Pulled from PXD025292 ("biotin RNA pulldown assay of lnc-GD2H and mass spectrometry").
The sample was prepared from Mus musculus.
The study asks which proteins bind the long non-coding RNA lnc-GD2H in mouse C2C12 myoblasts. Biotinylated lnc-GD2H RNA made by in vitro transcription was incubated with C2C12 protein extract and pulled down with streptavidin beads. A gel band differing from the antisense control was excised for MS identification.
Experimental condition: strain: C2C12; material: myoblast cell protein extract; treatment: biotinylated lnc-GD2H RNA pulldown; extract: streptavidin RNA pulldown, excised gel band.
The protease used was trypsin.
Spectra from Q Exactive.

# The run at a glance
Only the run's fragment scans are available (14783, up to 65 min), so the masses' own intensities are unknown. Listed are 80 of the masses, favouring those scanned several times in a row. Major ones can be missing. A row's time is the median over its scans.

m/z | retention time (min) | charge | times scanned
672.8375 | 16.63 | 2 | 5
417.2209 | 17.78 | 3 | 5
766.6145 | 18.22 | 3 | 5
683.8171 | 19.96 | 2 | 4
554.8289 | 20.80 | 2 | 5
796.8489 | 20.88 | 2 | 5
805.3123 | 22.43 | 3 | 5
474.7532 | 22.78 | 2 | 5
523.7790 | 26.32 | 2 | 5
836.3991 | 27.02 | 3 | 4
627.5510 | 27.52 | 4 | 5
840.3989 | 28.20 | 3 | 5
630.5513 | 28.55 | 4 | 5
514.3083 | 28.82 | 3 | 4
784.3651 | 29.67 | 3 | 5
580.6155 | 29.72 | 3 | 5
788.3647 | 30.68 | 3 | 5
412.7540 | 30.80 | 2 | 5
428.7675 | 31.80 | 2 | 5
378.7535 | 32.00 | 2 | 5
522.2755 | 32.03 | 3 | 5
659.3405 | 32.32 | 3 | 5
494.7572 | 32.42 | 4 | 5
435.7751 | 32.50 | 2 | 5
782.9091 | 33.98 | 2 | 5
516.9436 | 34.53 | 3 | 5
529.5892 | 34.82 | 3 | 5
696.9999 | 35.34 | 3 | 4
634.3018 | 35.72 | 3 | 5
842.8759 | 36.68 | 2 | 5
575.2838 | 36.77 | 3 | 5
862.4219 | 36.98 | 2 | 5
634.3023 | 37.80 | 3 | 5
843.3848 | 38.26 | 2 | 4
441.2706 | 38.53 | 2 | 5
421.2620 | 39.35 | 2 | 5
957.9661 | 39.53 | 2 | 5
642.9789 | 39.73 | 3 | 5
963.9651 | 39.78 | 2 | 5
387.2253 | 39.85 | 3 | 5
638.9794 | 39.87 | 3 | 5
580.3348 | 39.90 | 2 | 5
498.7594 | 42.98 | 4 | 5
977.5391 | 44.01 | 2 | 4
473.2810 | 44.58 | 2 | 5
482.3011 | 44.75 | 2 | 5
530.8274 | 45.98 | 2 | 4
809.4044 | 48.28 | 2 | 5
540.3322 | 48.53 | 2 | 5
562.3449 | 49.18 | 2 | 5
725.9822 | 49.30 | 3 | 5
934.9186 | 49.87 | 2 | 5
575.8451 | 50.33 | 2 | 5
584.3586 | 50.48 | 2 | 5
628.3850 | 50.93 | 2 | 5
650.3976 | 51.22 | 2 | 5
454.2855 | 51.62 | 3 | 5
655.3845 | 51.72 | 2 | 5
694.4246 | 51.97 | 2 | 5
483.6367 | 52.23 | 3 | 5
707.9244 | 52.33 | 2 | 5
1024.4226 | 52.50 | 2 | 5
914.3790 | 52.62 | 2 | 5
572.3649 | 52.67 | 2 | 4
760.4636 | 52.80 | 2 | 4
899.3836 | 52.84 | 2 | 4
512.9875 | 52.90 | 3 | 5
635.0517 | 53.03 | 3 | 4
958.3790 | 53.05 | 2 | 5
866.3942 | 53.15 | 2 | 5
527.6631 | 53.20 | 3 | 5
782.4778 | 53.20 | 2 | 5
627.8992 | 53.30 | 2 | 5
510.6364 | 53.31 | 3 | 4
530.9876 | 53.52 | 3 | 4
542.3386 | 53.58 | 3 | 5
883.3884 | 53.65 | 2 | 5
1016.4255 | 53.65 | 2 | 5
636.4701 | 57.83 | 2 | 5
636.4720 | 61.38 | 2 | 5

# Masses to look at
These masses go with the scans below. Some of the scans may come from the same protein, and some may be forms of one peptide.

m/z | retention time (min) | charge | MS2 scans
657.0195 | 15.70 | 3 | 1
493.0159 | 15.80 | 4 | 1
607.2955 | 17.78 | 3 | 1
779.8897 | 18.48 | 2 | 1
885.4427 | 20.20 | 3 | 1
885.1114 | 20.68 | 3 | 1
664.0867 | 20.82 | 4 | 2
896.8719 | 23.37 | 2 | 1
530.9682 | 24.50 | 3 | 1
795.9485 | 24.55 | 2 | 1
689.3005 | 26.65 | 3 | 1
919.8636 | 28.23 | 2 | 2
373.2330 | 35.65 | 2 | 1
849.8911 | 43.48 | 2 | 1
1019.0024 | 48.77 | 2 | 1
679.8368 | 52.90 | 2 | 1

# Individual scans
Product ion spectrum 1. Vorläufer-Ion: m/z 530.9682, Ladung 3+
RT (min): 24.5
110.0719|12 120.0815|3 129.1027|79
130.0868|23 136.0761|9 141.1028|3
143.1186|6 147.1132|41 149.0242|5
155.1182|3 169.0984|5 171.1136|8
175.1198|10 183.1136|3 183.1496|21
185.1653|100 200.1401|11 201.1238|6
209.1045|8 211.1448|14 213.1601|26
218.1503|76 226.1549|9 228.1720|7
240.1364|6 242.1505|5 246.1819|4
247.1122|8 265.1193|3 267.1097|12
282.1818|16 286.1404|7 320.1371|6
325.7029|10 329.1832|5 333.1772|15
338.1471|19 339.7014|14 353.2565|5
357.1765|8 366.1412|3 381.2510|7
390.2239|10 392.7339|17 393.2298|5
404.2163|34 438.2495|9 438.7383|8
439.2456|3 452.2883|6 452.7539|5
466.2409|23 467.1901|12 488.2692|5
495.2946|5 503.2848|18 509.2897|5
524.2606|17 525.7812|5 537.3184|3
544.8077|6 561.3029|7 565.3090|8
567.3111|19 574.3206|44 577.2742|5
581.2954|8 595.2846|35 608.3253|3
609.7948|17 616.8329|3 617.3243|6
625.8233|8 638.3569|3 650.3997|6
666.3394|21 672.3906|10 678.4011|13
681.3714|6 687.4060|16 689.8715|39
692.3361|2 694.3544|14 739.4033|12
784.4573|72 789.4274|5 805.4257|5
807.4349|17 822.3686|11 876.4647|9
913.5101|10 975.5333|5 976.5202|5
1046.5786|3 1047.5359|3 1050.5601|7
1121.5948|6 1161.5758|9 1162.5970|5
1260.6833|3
Rank 1: IVKEAHEPLAVADAK [very strong]
Fragment matches: 110.0719 -> imm H, 129.1027 -> y1-18, 130.0868 -> y1-17, 143.1186 -> int AV-28, 147.1132 -> y1, 171.1136 -> int AV, 183.1496 -> int PL-28, 185.1653 -> a2, 200.1401 -> y2-18, 201.1238 -> y2-17, 209.1045 -> int AH, 211.1448 -> int PL, 213.1601 -> b2, 218.1503 -> y2, 228.1720 -> int VK, 242.1505 -> int AVA, 267.1097 -> int HE, 282.1818 -> int PLA, 286.1404 -> int VAD, 320.1371 -> int EAH-18, 329.1832 -> int KEA, 333.1772 -> y3, 338.1471 -> int EAH, 339.7014 -> b6^2, 357.1765 -> int AVAD, 381.2510 -> int PLAV, 392.7339 -> y8^2, 404.2163 -> y4, 452.2883 -> b4-18, 452.7539 -> b8^2, 466.2409 -> int KEAH, 467.1901 -> int EAHE, 503.2848 -> y5, 509.2897 -> b9^2, 525.7812 -> y10^2, 544.8077 -> b10^2, 561.3029 -> y11^2, 567.3111 -> int PLAVAD, 574.3206 -> y6, 625.8233 -> y12^2, 650.3997 -> a6, 678.4011 -> b6, 687.4060 -> y7, 689.8715 -> y13^2, 739.4033 -> y14^2, 784.4573 -> y8, 789.4274 -> b7-18, 807.4349 -> b7, 913.5101 -> y9, 1050.5601 -> y10, 1121.5948 -> y11

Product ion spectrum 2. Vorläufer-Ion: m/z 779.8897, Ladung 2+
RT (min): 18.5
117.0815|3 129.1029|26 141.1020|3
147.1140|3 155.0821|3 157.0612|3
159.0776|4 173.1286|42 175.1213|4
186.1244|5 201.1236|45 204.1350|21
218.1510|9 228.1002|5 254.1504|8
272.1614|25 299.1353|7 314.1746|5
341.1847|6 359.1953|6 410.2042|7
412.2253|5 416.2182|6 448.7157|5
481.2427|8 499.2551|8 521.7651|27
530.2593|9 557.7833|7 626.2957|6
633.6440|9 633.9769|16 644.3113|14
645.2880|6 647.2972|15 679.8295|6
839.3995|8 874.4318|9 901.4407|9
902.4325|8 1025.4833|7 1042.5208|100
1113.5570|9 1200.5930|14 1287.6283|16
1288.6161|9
Rank 1: SLASSAPATKDNPDGK [very strong]
Fragment matches: 129.1029 -> y1-18, 147.1140 -> y1, 159.0776 -> int AS, 173.1286 -> a2, 186.1244 -> y2-18, 201.1236 -> b2, 204.1350 -> y2, 254.1504 -> b3-18, 272.1614 -> b3, 341.1847 -> b4-18, 359.1953 -> b4, 416.2182 -> y4, 499.2551 -> b6-18, 521.7651 -> y10^2, 530.2593 -> y5, 644.3113 -> y13^2, 645.2880 -> y6, 679.8295 -> y14^2, 874.4318 -> y8, 1025.4833 -> y10-17, 1042.5208 -> y10, 1113.5570 -> y11, 1200.5930 -> y12, 1287.6283 -> y13

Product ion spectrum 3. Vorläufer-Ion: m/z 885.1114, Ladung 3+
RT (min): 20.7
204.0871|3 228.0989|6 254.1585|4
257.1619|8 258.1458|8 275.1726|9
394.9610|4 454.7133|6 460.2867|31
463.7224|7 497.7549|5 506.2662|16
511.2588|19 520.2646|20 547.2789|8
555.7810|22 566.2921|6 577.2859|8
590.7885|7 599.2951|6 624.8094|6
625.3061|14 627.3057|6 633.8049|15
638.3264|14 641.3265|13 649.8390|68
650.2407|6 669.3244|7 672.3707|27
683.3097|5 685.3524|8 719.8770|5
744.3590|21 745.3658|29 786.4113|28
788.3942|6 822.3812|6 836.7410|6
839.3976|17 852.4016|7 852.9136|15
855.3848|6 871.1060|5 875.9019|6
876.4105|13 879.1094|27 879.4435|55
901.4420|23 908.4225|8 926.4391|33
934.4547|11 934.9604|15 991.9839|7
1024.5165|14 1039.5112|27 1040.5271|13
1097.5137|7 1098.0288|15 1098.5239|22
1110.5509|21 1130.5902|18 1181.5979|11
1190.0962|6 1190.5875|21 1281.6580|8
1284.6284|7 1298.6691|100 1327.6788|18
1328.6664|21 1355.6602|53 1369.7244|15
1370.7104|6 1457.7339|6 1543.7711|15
Rank 1: ATPRPDSNSLASSAPATKDNPDGKQK [very strong]
Fragment matches: 257.1619 -> y2-18, 258.1458 -> y2-17, 275.1726 -> y2, 454.7133 -> b9-18^2, 460.2867 -> y4, 463.7224 -> b9^2, 506.2662 -> b5-17, 511.2588 -> b10-18^2, 520.2646 -> b10^2, 555.7810 -> b11^2, 590.7885 -> b12-17^2, 599.2951 -> b12^2, 627.3057 -> int PATKDN, 633.8049 -> b13-18^2, 638.3264 -> b6, 641.3265 -> y12-17^2, 649.8390 -> y12^2, 669.3244 -> b14-18^2, 672.3707 -> y6, 685.3524 -> y13^2, 719.8770 -> y14-18^2, 786.4113 -> y7, 822.3812 -> b8-17, 839.3976 -> b8, 879.1094 -> precursor-18^3, 879.4435 -> precursor-17^3, 901.4420 -> y8, 908.4225 -> b9-18, 926.4391 -> b9, 934.4547 -> b19^2, 934.9604 -> b19^2+i, 1039.5112 -> b10, 1097.5137 -> b22^2, 1110.5509 -> b11, 1130.5902 -> y10, 1190.0962 -> b24^2, 1281.6580 -> y12-17, 1284.6284 -> b13, 1298.6691 -> y12, 1355.6602 -> b14, 1369.7244 -> y13, 1543.7711 -> y15

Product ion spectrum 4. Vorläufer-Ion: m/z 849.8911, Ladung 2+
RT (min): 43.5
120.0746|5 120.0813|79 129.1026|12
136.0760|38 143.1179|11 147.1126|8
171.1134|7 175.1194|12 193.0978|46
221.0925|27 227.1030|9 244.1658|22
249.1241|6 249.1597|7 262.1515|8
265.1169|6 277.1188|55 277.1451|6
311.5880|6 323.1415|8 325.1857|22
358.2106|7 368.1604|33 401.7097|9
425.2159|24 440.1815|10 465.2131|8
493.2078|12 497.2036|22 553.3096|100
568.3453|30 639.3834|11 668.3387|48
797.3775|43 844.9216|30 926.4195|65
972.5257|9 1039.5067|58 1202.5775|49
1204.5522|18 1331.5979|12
Rank 1: GYFEYIEEDKYSR [very strong]
Fragment matches: 120.0813 -> imm F, 136.0760 -> imm Y, 175.1194 -> y1, 193.0978 -> a2, 221.0925 -> b2, 249.1241 -> int FE-28, 262.1515 -> y2, 277.1188 -> int FE, 368.1604 -> b3, 425.2159 -> y3, 440.1815 -> int YFE, 497.2036 -> b4, 553.3096 -> y4, 668.3387 -> y5, 797.3775 -> y6, 926.4195 -> y7, 1039.5067 -> y8, 1202.5775 -> y9

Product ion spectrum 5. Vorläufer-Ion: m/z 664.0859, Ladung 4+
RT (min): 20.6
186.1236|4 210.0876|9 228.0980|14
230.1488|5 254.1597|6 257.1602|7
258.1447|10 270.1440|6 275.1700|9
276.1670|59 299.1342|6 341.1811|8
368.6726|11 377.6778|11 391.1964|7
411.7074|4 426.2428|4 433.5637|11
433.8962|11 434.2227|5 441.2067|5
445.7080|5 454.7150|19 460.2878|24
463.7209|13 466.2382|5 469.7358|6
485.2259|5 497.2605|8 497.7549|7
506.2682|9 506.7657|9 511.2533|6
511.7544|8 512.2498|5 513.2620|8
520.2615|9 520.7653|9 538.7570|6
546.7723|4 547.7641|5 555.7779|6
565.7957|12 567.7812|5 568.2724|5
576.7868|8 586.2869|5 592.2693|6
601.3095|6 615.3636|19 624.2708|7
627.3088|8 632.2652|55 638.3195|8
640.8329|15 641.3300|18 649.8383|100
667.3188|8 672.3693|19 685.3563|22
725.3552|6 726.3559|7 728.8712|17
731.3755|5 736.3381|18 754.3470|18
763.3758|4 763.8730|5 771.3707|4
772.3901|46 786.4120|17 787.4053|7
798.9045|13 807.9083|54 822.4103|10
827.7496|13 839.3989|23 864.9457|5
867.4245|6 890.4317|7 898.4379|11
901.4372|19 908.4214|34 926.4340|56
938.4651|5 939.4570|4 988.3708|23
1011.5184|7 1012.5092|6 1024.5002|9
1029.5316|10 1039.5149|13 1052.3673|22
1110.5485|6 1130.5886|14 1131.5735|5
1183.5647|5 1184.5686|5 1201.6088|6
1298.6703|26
Same neutral mass as scan 3, in a different charge state and at about the same time. Recurring here: that scan's y4, y6, y7, y8, y10, y12, y12^2 and y13^2.
Rank 1: ATPRPDSNSLASSAPATKDNPDGKQK [very strong]
Fragment matches: 186.1236 -> int GK, 230.1488 -> int TK, 254.1597 -> int PR, 257.1602 -> y2-18, 258.1447 -> y2-17, 270.1440 -> b3, 275.1700 -> y2, 341.1811 -> int APAT, 426.2428 -> b4, 433.5637 -> y12^3, 433.8962 -> y12^3+i, 454.7150 -> b9-18^2, 460.2878 -> y4, 463.7209 -> b9^2, 466.2382 -> int PRPD, 506.2682 -> b5-17, 511.2533 -> b10-18^2, 511.7544 -> b10-17^2, 520.2615 -> b10^2, 520.7653 -> b10^2+i, 546.7723 -> b11-18^2, 555.7779 -> b11^2, 565.7957 -> y10^2, 601.3095 -> y11^2, 627.3088 -> int PATKDN, 638.3195 -> b6, 640.8329 -> y12-18^2, 641.3300 -> y12-17^2, 649.8383 -> y12^2, 667.3188 -> int PRPDSN, 672.3693 -> y6, 685.3563 -> y13^2, 725.3552 -> b7, 728.8712 -> y14^2, 763.3758 -> y15-18^2, 763.8730 -> y15-17^2, 772.3901 -> y15^2, 786.4120 -> y7, 798.9045 -> y16-18^2, 807.9083 -> y16^2, 827.7496 -> y24^3, 839.3989 -> b8, 898.4379 -> a9, 901.4372 -> y8, 908.4214 -> b9-18, 926.4340 -> b9, 1011.5184 -> y9-18, 1012.5092 -> y9-17, 1029.5316 -> y9, 1039.5149 -> b10, 1110.5485 -> b11, 1130.5886 -> y10, 1201.6088 -> y11, 1298.6703 -> y12

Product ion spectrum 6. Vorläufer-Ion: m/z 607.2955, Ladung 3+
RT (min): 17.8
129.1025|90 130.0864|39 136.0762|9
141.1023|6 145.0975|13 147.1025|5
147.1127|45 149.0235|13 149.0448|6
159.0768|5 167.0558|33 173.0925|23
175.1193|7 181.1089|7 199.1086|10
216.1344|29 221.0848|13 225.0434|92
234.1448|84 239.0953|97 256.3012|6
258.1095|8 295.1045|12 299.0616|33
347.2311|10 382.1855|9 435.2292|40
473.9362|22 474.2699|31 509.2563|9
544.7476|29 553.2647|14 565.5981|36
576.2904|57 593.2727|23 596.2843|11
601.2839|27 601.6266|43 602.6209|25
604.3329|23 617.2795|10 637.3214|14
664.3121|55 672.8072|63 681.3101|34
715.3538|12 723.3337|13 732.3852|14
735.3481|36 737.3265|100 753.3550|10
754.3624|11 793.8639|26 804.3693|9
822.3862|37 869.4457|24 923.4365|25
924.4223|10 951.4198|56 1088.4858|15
Rank 1: (-17.03)-QGGRGPGAASEHQQEISK [very strong]
Fragment matches: 129.1025 -> y1-18, 130.0864 -> y1-17, 147.1127 -> y1, 159.0768 -> int AS, 216.1344 -> y2-18, 234.1448 -> y2, 258.1095 -> int QE, 347.2311 -> y3, 382.1855 -> b4, 435.2292 -> y7^2, 544.7476 -> b12^2, 593.2727 -> b7, 601.2839 -> precursor-18^3, 601.6266 -> precursor-17^3, 604.3329 -> y5, 664.3121 -> b8, 672.8072 -> b14^2, 715.3538 -> y6-17, 732.3852 -> y6, 735.3481 -> b9, 737.3265 -> b15^2, 793.8639 -> b16^2, 804.3693 -> b10-18, 822.3862 -> b10, 869.4457 -> y7, 923.4365 -> a11, 951.4198 -> b11, 1088.4858 -> b12

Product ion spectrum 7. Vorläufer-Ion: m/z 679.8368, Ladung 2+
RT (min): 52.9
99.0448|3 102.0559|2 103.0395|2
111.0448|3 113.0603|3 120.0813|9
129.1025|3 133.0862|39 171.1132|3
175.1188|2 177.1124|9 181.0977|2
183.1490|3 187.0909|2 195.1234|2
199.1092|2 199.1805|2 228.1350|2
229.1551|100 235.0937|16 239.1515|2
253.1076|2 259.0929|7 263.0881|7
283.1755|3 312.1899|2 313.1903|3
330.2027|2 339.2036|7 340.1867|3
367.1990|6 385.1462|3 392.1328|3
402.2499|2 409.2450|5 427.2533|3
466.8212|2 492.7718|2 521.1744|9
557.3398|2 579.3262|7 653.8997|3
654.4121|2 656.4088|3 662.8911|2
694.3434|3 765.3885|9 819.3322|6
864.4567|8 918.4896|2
Rank 1: C(+45.99)LEEVQALPTPL [strong]
Fragment matches: 102.0559 -> imm E, 171.1132 -> int PT-28, 181.0977 -> int PT-18, 199.1092 -> int PT, 228.1350 -> int VQ, 229.1551 -> y2, 235.0937 -> a2, 259.0929 -> int EE, 263.0881 -> b2, 312.1899 -> y3-18, 330.2027 -> y3, 392.1328 -> b3, 409.2450 -> y4-18, 427.2533 -> y4, 521.1744 -> b4, 819.3322 -> b7

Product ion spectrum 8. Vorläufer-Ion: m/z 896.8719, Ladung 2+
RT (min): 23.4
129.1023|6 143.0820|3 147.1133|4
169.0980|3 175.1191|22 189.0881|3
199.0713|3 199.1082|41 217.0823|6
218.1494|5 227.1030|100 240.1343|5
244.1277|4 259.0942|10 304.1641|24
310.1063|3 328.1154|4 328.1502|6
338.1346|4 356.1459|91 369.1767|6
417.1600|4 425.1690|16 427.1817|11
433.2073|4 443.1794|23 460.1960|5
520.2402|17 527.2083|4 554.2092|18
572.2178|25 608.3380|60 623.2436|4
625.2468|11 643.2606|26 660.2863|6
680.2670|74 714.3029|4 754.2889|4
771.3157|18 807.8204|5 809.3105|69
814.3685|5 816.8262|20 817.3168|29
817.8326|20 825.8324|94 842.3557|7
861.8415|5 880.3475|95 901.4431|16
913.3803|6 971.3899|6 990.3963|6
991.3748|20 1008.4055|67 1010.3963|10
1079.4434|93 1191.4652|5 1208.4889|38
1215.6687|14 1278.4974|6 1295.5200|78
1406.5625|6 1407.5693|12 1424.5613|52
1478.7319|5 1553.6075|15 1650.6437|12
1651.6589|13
Rank 1: AAPEESEAQAEGCSEER [very strong]
Fragment matches: 143.0820 -> b2, 169.0980 -> int AP, 175.1191 -> y1, 189.0881 -> int ES-28, 199.0713 -> int ES-18, 199.1082 -> int PE-28, 217.0823 -> int ES, 227.1030 -> int PE, 240.1343 -> b3, 259.0942 -> int EE, 304.1641 -> y2, 338.1346 -> int PEE-18, 356.1459 -> int PEE, 369.1767 -> b4, 417.1600 -> int ESEA, 427.1817 -> int APEE, 433.2073 -> y3, 443.1794 -> int PEES, 520.2402 -> y4, 572.2178 -> int PEESE, 623.2436 -> y5, 643.2606 -> int PEESEA, 680.2670 -> y6, 714.3029 -> b7, 809.3105 -> y7, 816.8262 -> y15-18^2, 817.3168 -> y15-17^2, 825.8324 -> y15^2, 880.3475 -> y8, 913.3803 -> b9, 990.3963 -> y9-18, 991.3748 -> y9-17, 1008.4055 -> y9, 1079.4434 -> y10, 1191.4652 -> y11-17, 1208.4889 -> y11, 1278.4974 -> y12-17, 1295.5200 -> y12, 1406.5625 -> y13-18, 1424.5613 -> y13, 1553.6075 -> y14, 1650.6437 -> y15, 1651.6589 -> y15+i

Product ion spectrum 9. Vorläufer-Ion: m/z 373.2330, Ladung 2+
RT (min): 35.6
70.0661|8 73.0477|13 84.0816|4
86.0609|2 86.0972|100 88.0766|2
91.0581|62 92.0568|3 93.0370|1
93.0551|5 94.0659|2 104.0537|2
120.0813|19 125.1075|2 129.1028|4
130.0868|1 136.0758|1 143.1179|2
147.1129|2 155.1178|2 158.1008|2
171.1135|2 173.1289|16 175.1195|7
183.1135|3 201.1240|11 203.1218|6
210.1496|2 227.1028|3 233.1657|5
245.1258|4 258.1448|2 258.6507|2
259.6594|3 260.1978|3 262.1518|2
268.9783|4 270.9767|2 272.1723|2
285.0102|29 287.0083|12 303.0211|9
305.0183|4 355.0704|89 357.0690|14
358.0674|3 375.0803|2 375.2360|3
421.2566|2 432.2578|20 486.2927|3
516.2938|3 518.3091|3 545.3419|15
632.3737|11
Rank 1: LSLGLSR [very strong]
Fragment matches: 86.0972 -> imm L/I, 173.1289 -> a2, 175.1195 -> y1, 183.1135 -> b2-18, 201.1240 -> b2, 245.1258 -> y2-17, 258.1448 -> int SLG, 262.1518 -> y2, 375.2360 -> y3, 432.2578 -> y4, 545.3419 -> y5, 632.3737 -> y6

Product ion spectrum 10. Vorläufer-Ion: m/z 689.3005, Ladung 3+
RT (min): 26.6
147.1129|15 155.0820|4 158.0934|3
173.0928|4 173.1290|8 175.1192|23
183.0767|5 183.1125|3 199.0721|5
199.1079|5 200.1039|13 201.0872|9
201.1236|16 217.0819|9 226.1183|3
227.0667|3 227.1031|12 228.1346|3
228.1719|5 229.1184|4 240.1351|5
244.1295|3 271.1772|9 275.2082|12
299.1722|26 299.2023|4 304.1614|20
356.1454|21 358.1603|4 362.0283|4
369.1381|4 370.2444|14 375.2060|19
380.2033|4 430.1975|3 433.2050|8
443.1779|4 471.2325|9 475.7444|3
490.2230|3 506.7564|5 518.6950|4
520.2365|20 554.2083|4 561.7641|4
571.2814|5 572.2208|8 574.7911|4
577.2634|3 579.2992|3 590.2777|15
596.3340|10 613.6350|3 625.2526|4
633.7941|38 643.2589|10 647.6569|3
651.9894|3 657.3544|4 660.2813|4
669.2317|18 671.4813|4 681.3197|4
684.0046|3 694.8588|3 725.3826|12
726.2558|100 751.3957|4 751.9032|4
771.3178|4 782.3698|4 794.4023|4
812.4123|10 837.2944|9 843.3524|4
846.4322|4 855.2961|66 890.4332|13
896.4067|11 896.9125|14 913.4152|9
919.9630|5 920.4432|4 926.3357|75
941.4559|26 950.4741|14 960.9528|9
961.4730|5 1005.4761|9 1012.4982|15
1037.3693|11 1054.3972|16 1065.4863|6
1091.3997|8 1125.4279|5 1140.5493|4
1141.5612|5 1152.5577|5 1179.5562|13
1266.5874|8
Compared with scan 8, this peptide measures about 273.15 Da heavier. Recurring here: scan 8's y1, y2, y3 and y4.
Rank 1: VKAAPEESEAQAEGC(+45.99)SEER [very strong]
Fragment matches: 158.0934 -> y1-17, 173.0928 -> int EA-28, 175.1192 -> y1, 183.0767 -> int EA-18, 199.0721 -> int ES-18, 199.1079 -> int PE-28, 200.1039 -> int AQ, 201.0872 -> int EA, 217.0819 -> int ES, 227.1031 -> int PE, 228.1719 -> b2, 240.1351 -> int AAP, 271.1772 -> int KAA, 304.1614 -> y2, 356.1454 -> int PEE, 370.2444 -> b4, 433.2050 -> y3, 443.1779 -> int PEES, 471.2325 -> b9^2, 506.7564 -> b10^2, 518.6950 -> y9-18^2, 520.2365 -> y4, 554.2083 -> y10-18^2, 572.2208 -> int PEESE, 596.3340 -> b6, 643.2589 -> int PEESEA, 669.2317 -> y5, 725.3826 -> b7, 726.2558 -> y6, 794.4023 -> b8-18, 812.4123 -> b8, 837.2944 -> y7-18, 855.2961 -> y7, 926.3357 -> y8, 941.4559 -> b9, 1012.4982 -> b10, 1037.3693 -> y9-17, 1054.3972 -> y9, 1125.4279 -> y10, 1140.5493 -> b11, 1141.5612 -> b11+i

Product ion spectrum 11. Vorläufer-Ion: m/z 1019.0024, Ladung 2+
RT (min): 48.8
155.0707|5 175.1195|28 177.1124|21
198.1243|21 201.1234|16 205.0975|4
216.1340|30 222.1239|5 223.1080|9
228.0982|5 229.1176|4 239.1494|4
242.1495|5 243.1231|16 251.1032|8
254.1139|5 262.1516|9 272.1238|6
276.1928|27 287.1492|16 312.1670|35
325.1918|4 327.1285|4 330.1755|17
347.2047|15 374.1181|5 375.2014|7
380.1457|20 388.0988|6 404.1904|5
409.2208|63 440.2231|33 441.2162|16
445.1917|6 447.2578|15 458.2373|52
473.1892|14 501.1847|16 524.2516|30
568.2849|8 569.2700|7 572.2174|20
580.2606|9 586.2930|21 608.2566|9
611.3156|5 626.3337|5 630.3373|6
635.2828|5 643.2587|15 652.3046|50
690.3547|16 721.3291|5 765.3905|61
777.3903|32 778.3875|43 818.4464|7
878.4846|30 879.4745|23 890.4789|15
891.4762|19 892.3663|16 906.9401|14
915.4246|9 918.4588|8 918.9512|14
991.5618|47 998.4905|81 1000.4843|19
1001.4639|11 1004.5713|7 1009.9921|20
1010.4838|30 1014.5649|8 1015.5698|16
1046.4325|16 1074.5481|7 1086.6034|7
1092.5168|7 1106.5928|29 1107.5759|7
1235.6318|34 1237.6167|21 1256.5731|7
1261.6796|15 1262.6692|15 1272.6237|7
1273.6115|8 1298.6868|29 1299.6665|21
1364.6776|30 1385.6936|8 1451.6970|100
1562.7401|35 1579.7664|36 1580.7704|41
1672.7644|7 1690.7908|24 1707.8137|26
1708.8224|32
Rank 1: GGSKQQSEEDLLLQDFSR [very strong]
Fragment matches: 175.1195 -> y1, 198.1243 -> int SK-18, 201.1234 -> int DL-28, 216.1340 -> int SK, 229.1176 -> int DL, 242.1495 -> int LQ, 262.1516 -> y2, 312.1670 -> b4-18, 330.1755 -> b4, 374.1181 -> int EED, 409.2208 -> y3, 440.2231 -> b5-18, 441.2162 -> b5-17, 458.2373 -> b5, 524.2516 -> y4, 568.2849 -> b6-18, 569.2700 -> b6-17, 580.2606 -> b11^2, 586.2930 -> b6, 635.2828 -> y5-17, 652.3046 -> y5, 765.3905 -> y6, 878.4846 -> y7, 918.4588 -> y15^2, 991.5618 -> y8, 1009.9921 -> precursor-18^2, 1010.4838 -> precursor-17^2, 1046.4325 -> b10, 1106.5928 -> y9, 1235.6318 -> y10, 1272.6237 -> b12, 1364.6776 -> y11, 1385.6936 -> b13, 1451.6970 -> y12, 1562.7401 -> y13-17, 1579.7664 -> y13, 1580.7704 -> y13+i, 1690.7908 -> y14-17, 1707.8137 -> y14, 1708.8224 -> y14+i

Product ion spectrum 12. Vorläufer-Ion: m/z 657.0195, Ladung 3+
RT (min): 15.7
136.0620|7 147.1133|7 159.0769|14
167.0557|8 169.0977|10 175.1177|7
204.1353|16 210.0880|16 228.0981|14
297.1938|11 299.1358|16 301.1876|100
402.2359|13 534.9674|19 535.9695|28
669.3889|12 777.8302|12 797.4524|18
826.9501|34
Rank 1: GTSAPAKESSQKGAPAVTPGK [strong]
Fragment matches: 147.1133 -> y1, 159.0769 -> b2, 169.0977 -> int AP, 204.1353 -> y2, 228.0981 -> b3-18, 297.1938 -> int PAK, 299.1358 -> b4-18, 301.1876 -> y3, 402.2359 -> y4, 669.3889 -> y7, 797.4524 -> y9, 826.9501 -> y17^2

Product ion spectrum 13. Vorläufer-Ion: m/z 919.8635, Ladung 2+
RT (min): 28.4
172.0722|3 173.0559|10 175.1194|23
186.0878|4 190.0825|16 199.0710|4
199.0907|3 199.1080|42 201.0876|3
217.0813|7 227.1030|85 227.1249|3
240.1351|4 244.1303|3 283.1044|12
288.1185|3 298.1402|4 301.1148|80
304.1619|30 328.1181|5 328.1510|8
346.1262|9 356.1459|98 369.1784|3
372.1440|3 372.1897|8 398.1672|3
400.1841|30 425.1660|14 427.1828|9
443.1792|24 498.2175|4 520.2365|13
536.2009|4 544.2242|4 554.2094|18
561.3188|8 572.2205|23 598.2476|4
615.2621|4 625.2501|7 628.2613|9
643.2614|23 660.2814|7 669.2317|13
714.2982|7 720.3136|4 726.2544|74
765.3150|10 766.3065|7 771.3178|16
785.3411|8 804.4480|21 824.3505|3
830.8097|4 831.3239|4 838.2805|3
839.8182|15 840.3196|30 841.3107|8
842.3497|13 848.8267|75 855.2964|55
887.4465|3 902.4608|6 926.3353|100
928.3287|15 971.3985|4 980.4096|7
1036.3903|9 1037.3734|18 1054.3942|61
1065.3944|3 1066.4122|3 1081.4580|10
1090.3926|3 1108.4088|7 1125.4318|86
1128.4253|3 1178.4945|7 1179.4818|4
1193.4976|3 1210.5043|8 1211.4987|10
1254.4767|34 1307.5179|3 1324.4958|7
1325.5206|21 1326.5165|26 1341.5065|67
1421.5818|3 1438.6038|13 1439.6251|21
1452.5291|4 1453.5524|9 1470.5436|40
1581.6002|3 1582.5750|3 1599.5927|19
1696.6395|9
Relative to scan 8, this peptide measures about 45.98 Da heavier. The peaks in common include scan 8's b3, b4, b7, y1, y2 and y4. Moved by the same mass: that scan's y5 to 669.2317, y6 to 726.2544, y7 to 855.2964, y8 to 926.3353, y9 to 1054.3942.
Rank 1: AAPEESEAQAEGC(+45.99)SEER [very strong]
Fragment matches: 175.1194 -> y1, 199.0710 -> int ES-18, 199.1080 -> int PE-28, 201.0876 -> int EA, 217.0813 -> int ES, 227.1030 -> int PE, 240.1351 -> b3, 288.1185 -> int SEA, 298.1402 -> int APE, 304.1619 -> y2, 346.1262 -> int EES, 356.1459 -> int PEE, 369.1784 -> b4, 400.1841 -> int EAQA, 427.1828 -> int APEE, 443.1792 -> int PEES, 498.2175 -> b5, 520.2365 -> y4, 554.2094 -> y10-18^2, 572.2205 -> int PEESE, 643.2614 -> int PEESEA, 669.2317 -> y5, 714.2982 -> b7, 726.2544 -> y6, 785.3411 -> b8, 838.2805 -> y7-17, 839.8182 -> y15-18^2, 840.3196 -> y15-17^2, 848.8267 -> y15^2, 855.2964 -> y7, 926.3353 -> y8, 1036.3903 -> y9-18, 1037.3734 -> y9-17, 1054.3942 -> y9, 1108.4088 -> y10-17, 1125.4318 -> y10, 1254.4767 -> y11, 1341.5065 -> y12, 1452.5291 -> y13-18, 1470.5436 -> y13, 1582.5750 -> y14-17, 1599.5927 -> y14, 1696.6395 -> y15

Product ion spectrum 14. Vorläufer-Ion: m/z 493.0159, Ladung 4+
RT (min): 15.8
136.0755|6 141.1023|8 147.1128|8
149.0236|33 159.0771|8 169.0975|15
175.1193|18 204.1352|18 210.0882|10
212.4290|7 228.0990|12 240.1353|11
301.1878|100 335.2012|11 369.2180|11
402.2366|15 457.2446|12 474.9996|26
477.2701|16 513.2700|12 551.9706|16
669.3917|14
The same neutral mass as scan 12, at another charge and at about the same time. Shared peaks include scan 12's b2, y1, y2, y3, y4 and y7.
Rank 1: GTSAPAKESSQKGAPAVTPGK [strong]
Fragment matches: 141.1023 -> int AP-28, 147.1128 -> y1, 159.0771 -> b2, 169.0975 -> int AP, 204.1352 -> y2, 228.0990 -> b3-18, 240.1353 -> int APA, 301.1878 -> y3, 335.2012 -> y7^2, 402.2366 -> y4, 513.2700 -> int PAKES, 669.3917 -> y7

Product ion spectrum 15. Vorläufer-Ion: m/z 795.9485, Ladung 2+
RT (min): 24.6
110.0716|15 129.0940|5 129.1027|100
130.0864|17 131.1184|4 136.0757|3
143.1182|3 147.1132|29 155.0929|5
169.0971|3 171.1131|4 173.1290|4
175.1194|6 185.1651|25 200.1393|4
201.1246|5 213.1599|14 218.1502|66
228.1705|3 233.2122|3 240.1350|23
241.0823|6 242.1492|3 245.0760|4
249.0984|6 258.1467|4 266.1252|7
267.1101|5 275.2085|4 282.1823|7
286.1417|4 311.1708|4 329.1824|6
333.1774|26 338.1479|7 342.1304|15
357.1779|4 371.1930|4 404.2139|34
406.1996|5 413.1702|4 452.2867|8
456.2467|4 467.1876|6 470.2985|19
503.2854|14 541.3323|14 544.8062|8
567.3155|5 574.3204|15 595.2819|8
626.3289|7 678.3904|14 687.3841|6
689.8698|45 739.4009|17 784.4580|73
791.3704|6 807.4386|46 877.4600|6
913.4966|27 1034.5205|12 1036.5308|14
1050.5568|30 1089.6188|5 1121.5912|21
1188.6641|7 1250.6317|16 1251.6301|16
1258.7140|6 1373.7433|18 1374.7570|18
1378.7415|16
The same neutral mass as scan 1, at another charge and at about the same time. The peaks in common include that scan's y5, y6, y8, y9, y10, y11, y13^2 and y14^2.
Rank 1: IVKEAHEPLAVADAK [very strong]
Fragment matches: 110.0716 -> imm H, 129.1027 -> y1-18, 130.0864 -> y1-17, 143.1182 -> int AV-28, 147.1132 -> y1, 171.1131 -> int AV, 185.1651 -> a2, 200.1393 -> y2-18, 201.1246 -> y2-17, 213.1599 -> b2, 218.1502 -> y2, 228.1705 -> int VK, 240.1350 -> int KE-18, 242.1492 -> int AVA, 249.0984 -> int HE-18, 258.1467 -> int KE, 267.1101 -> int HE, 282.1823 -> int PLA, 286.1417 -> int VAD, 311.1708 -> int KEA-18, 329.1824 -> int KEA, 333.1774 -> y3, 338.1479 -> int EAH, 357.1779 -> int AVAD, 404.2139 -> y4, 452.2867 -> b4-18, 467.1876 -> int EAHE, 470.2985 -> b4, 503.2854 -> y5, 541.3323 -> b5, 544.8062 -> b10^2, 567.3155 -> int PLAVAD, 574.3204 -> y6, 678.3904 -> b6, 687.3841 -> b13^2, 689.8698 -> y13^2, 739.4009 -> y14^2, 784.4580 -> y8, 807.4386 -> b7, 913.4966 -> y9, 1050.5568 -> y10, 1121.5912 -> y11, 1250.6317 -> y12, 1251.6301 -> y12+i, 1258.7140 -> b12, 1373.7433 -> b13, 1374.7570 -> b13+i, 1378.7415 -> y13

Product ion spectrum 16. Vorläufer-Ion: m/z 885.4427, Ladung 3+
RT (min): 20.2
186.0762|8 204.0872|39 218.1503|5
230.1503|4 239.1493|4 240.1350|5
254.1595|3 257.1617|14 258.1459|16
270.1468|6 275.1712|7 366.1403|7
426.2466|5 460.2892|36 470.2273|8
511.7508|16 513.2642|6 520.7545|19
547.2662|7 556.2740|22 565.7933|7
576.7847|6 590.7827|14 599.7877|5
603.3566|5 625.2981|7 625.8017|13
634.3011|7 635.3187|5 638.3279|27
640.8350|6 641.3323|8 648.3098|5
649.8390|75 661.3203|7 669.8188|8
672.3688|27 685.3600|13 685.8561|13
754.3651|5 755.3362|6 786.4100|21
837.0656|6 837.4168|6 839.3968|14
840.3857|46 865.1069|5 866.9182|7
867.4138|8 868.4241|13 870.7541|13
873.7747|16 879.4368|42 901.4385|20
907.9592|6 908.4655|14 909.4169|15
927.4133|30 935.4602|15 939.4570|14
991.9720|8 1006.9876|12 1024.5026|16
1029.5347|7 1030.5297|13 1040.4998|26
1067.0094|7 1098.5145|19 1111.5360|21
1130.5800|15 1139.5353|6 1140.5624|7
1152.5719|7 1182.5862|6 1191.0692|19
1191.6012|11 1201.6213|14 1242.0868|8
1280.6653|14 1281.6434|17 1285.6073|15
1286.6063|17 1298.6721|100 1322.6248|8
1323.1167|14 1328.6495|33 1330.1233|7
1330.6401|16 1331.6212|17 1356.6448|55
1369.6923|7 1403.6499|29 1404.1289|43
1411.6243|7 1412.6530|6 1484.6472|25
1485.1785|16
Compared with scan 5, this peptide measures about 0.99 Da heavier. The peaks in common include scan 5's y8, y9, y10, y10^2, y11, y12, y12^2 and y13^2. Shifted by that mass, divided by the ion's charge: that scan's b8 to 840.3857, b9 to 927.4133, b10 to 1040.4998, b10^2 to 520.7545, b11 to 1111.5360.
Rank 1: ATPRPDSN(+0.98)SLASSAPATKDNPDGKQK [very strong]
Fragment matches: 230.1503 -> int TK, 240.1350 -> int APA, 254.1595 -> int PR, 257.1617 -> y2-18, 258.1459 -> y2-17, 270.1468 -> b3, 275.1712 -> y2, 426.2466 -> b4, 460.2892 -> y4, 511.7508 -> b10-18^2, 513.2642 -> int PATKD, 520.7545 -> b10^2, 547.2662 -> b11-18^2, 556.2740 -> b11^2, 565.7933 -> y10^2, 590.7827 -> b12-18^2, 599.7877 -> b12^2, 634.3011 -> b13-18^2, 638.3279 -> b6, 640.8350 -> y12-18^2, 641.3323 -> y12-17^2, 649.8390 -> y12^2, 669.8188 -> b14-18^2, 672.3688 -> y6, 685.3600 -> y13^2, 685.8561 -> y13^2+i, 754.3651 -> b16-17^2, 786.4100 -> y7, 840.3857 -> b8, 868.4241 -> b18-18^2, 879.4368 -> precursor-18^3, 901.4385 -> y8, 907.9592 -> y18^2, 908.4655 -> y18^2+i, 909.4169 -> b9-18, 927.4133 -> b9, 991.9720 -> b20^2, 1029.5347 -> y9, 1040.4998 -> b10, 1111.5360 -> b11, 1130.5800 -> y10, 1201.6213 -> y11, 1280.6653 -> y12-18, 1281.6434 -> y12-17, 1285.6073 -> b13, 1286.6063 -> b13+i, 1298.6721 -> y12, 1328.6495 -> a14, 1356.6448 -> b14, 1369.6923 -> y13

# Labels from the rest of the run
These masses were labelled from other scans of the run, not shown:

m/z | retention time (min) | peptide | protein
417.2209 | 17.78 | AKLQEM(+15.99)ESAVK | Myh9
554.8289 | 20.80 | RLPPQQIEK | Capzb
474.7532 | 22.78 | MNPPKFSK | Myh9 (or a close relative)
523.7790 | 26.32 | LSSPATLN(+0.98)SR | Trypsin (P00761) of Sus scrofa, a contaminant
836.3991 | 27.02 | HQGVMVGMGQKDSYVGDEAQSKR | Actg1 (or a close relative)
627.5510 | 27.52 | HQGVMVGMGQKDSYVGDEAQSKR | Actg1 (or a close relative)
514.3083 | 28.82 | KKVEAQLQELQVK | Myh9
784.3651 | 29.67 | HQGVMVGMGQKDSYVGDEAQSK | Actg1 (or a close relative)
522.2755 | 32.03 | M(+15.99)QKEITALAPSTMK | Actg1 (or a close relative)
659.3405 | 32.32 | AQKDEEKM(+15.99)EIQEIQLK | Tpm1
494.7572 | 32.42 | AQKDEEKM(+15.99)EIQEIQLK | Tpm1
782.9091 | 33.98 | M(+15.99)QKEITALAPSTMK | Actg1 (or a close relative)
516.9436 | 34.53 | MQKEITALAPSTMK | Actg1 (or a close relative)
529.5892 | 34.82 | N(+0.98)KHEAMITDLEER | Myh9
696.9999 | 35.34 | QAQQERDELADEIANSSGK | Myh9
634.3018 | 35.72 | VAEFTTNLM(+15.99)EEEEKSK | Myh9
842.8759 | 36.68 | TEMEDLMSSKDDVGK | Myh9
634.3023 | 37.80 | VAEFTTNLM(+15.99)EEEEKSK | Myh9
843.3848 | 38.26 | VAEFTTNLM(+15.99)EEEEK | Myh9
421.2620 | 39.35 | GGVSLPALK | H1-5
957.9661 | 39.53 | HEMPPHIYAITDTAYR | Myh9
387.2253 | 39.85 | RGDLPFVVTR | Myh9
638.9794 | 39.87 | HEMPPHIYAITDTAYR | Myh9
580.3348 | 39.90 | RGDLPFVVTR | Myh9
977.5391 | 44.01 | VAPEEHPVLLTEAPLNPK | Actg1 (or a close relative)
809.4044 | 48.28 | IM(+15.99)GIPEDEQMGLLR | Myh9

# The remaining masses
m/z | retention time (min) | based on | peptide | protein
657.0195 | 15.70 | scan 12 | GTSAPAKESSQKGAPAVTPGK | Tcof1
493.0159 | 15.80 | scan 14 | GTSAPAKESSQKGAPAVTPGK | Tcof1
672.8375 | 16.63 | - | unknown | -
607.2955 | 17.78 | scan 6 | (-17.03)-QGGRGPGAASEHQQEISK | Cdc42bpb
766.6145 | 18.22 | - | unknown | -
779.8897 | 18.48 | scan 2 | SLASSAPATKDNPDGK | Tcof1
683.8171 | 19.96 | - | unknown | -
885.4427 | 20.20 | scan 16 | ATPRPDSN(+0.98)SLASSAPATKDNPDGKQK | Tcof1
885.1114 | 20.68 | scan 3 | ATPRPDSNSLASSAPATKDNPDGKQK | Tcof1
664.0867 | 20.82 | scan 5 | ATPRPDSNSLASSAPATKDNPDGKQK | Tcof1
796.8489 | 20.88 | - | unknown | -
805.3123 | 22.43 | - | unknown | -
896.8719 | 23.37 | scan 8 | AAPEESEAQAEGCSEER | Nhp2
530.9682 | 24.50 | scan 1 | IVKEAHEPLAVADAK | Nop58
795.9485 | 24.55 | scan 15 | IVKEAHEPLAVADAK | Nop58
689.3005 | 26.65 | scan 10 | VKAAPEESEAQAEGC(+45.99)SEER | Nhp2
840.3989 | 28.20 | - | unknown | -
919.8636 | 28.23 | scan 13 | AAPEESEAQAEGC(+45.99)SEER | Nhp2
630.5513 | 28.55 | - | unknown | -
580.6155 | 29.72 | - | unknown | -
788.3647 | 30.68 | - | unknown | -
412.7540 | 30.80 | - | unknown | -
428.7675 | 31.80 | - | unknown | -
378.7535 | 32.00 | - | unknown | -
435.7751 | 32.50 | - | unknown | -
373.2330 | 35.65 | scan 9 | LSLGLSR | Pdlim7
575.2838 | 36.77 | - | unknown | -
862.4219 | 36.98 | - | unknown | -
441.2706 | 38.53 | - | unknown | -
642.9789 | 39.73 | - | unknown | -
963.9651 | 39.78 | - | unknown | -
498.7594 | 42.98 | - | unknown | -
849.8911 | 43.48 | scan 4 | GYFEYIEEDKYSR | Hnrnpu (or a close relative)
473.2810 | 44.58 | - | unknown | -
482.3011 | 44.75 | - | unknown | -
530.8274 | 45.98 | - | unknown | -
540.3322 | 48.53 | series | likely a PEG-type polymer or detergent, one of a series with steps of C2H4O | -
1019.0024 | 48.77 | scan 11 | GGSKQQSEEDLLLQDFSR | Ssr3
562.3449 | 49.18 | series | likely a PEG-type polymer or detergent, one of a series with steps of C2H4O | -
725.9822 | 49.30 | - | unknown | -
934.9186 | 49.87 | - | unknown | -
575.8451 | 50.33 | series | likely a PEG-type polymer or detergent, one of a series with steps of C2H4O | -
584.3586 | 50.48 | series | likely a PEG-type polymer or detergent, one of a series with steps of C2H4O | -
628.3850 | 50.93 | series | likely a PEG-type polymer or detergent, one of a series with steps of C2H4O | -
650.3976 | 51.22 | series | likely a PEG-type polymer or detergent, one of a series with steps of C2H4O | -
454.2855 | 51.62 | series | likely a PEG-type polymer or detergent, one of a series with steps of C2H4O | -
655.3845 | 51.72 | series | likely a PEG-type polymer or detergent, one of a series with steps of C2H4O | -
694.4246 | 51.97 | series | likely a PEG-type polymer or detergent, one of a series with steps of C2H4O | -
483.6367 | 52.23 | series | likely a PEG-type polymer or detergent, one of a series with steps of C2H4O | -
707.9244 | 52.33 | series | likely a PEG-type polymer or detergent, one of a series with steps of C2H4O | -
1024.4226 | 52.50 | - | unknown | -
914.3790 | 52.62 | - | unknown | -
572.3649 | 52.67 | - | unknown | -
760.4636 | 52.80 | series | likely a PEG-type polymer or detergent, one of a series with steps of C2H4O | -
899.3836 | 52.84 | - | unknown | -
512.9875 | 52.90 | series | likely a PEG-type polymer or detergent, one of a series with steps of C2H4O | -
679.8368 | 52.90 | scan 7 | C(+45.99)LEEVQALPTPL | Nhp2
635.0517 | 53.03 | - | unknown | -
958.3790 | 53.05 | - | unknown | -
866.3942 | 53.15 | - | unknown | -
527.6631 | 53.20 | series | likely a PEG-type polymer or detergent, one of a series with steps of C2H4O | -
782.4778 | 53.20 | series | likely a PEG-type polymer or detergent, one of a series with steps of C2H4O | -
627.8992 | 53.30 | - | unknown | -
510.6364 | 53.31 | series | likely a PEG-type polymer or detergent, one of a series with steps of C2H4O | -
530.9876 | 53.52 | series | likely a PEG-type polymer or detergent, one of a series with steps of C2H4O | -
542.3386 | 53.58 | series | likely a PEG-type polymer or detergent, one of a series with steps of C2H4O | -
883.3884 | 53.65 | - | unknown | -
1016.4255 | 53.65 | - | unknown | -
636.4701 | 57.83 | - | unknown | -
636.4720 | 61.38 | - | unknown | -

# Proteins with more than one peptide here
- Scans 2, 3, 5, 12, 14 and 16: 3 peptides of Treacle protein (Tcof1, O08784). These scans cover residues 378-398 and 1065-1090 of its 1320 residues.
- Scans 7, 8, 10 and 13: 3 peptides of H/ACA ribonucleoprotein complex subunit 2 (Nhp2, Q9CRB2). These scans cover residues 4-22 and 142-153 of its 153 residues.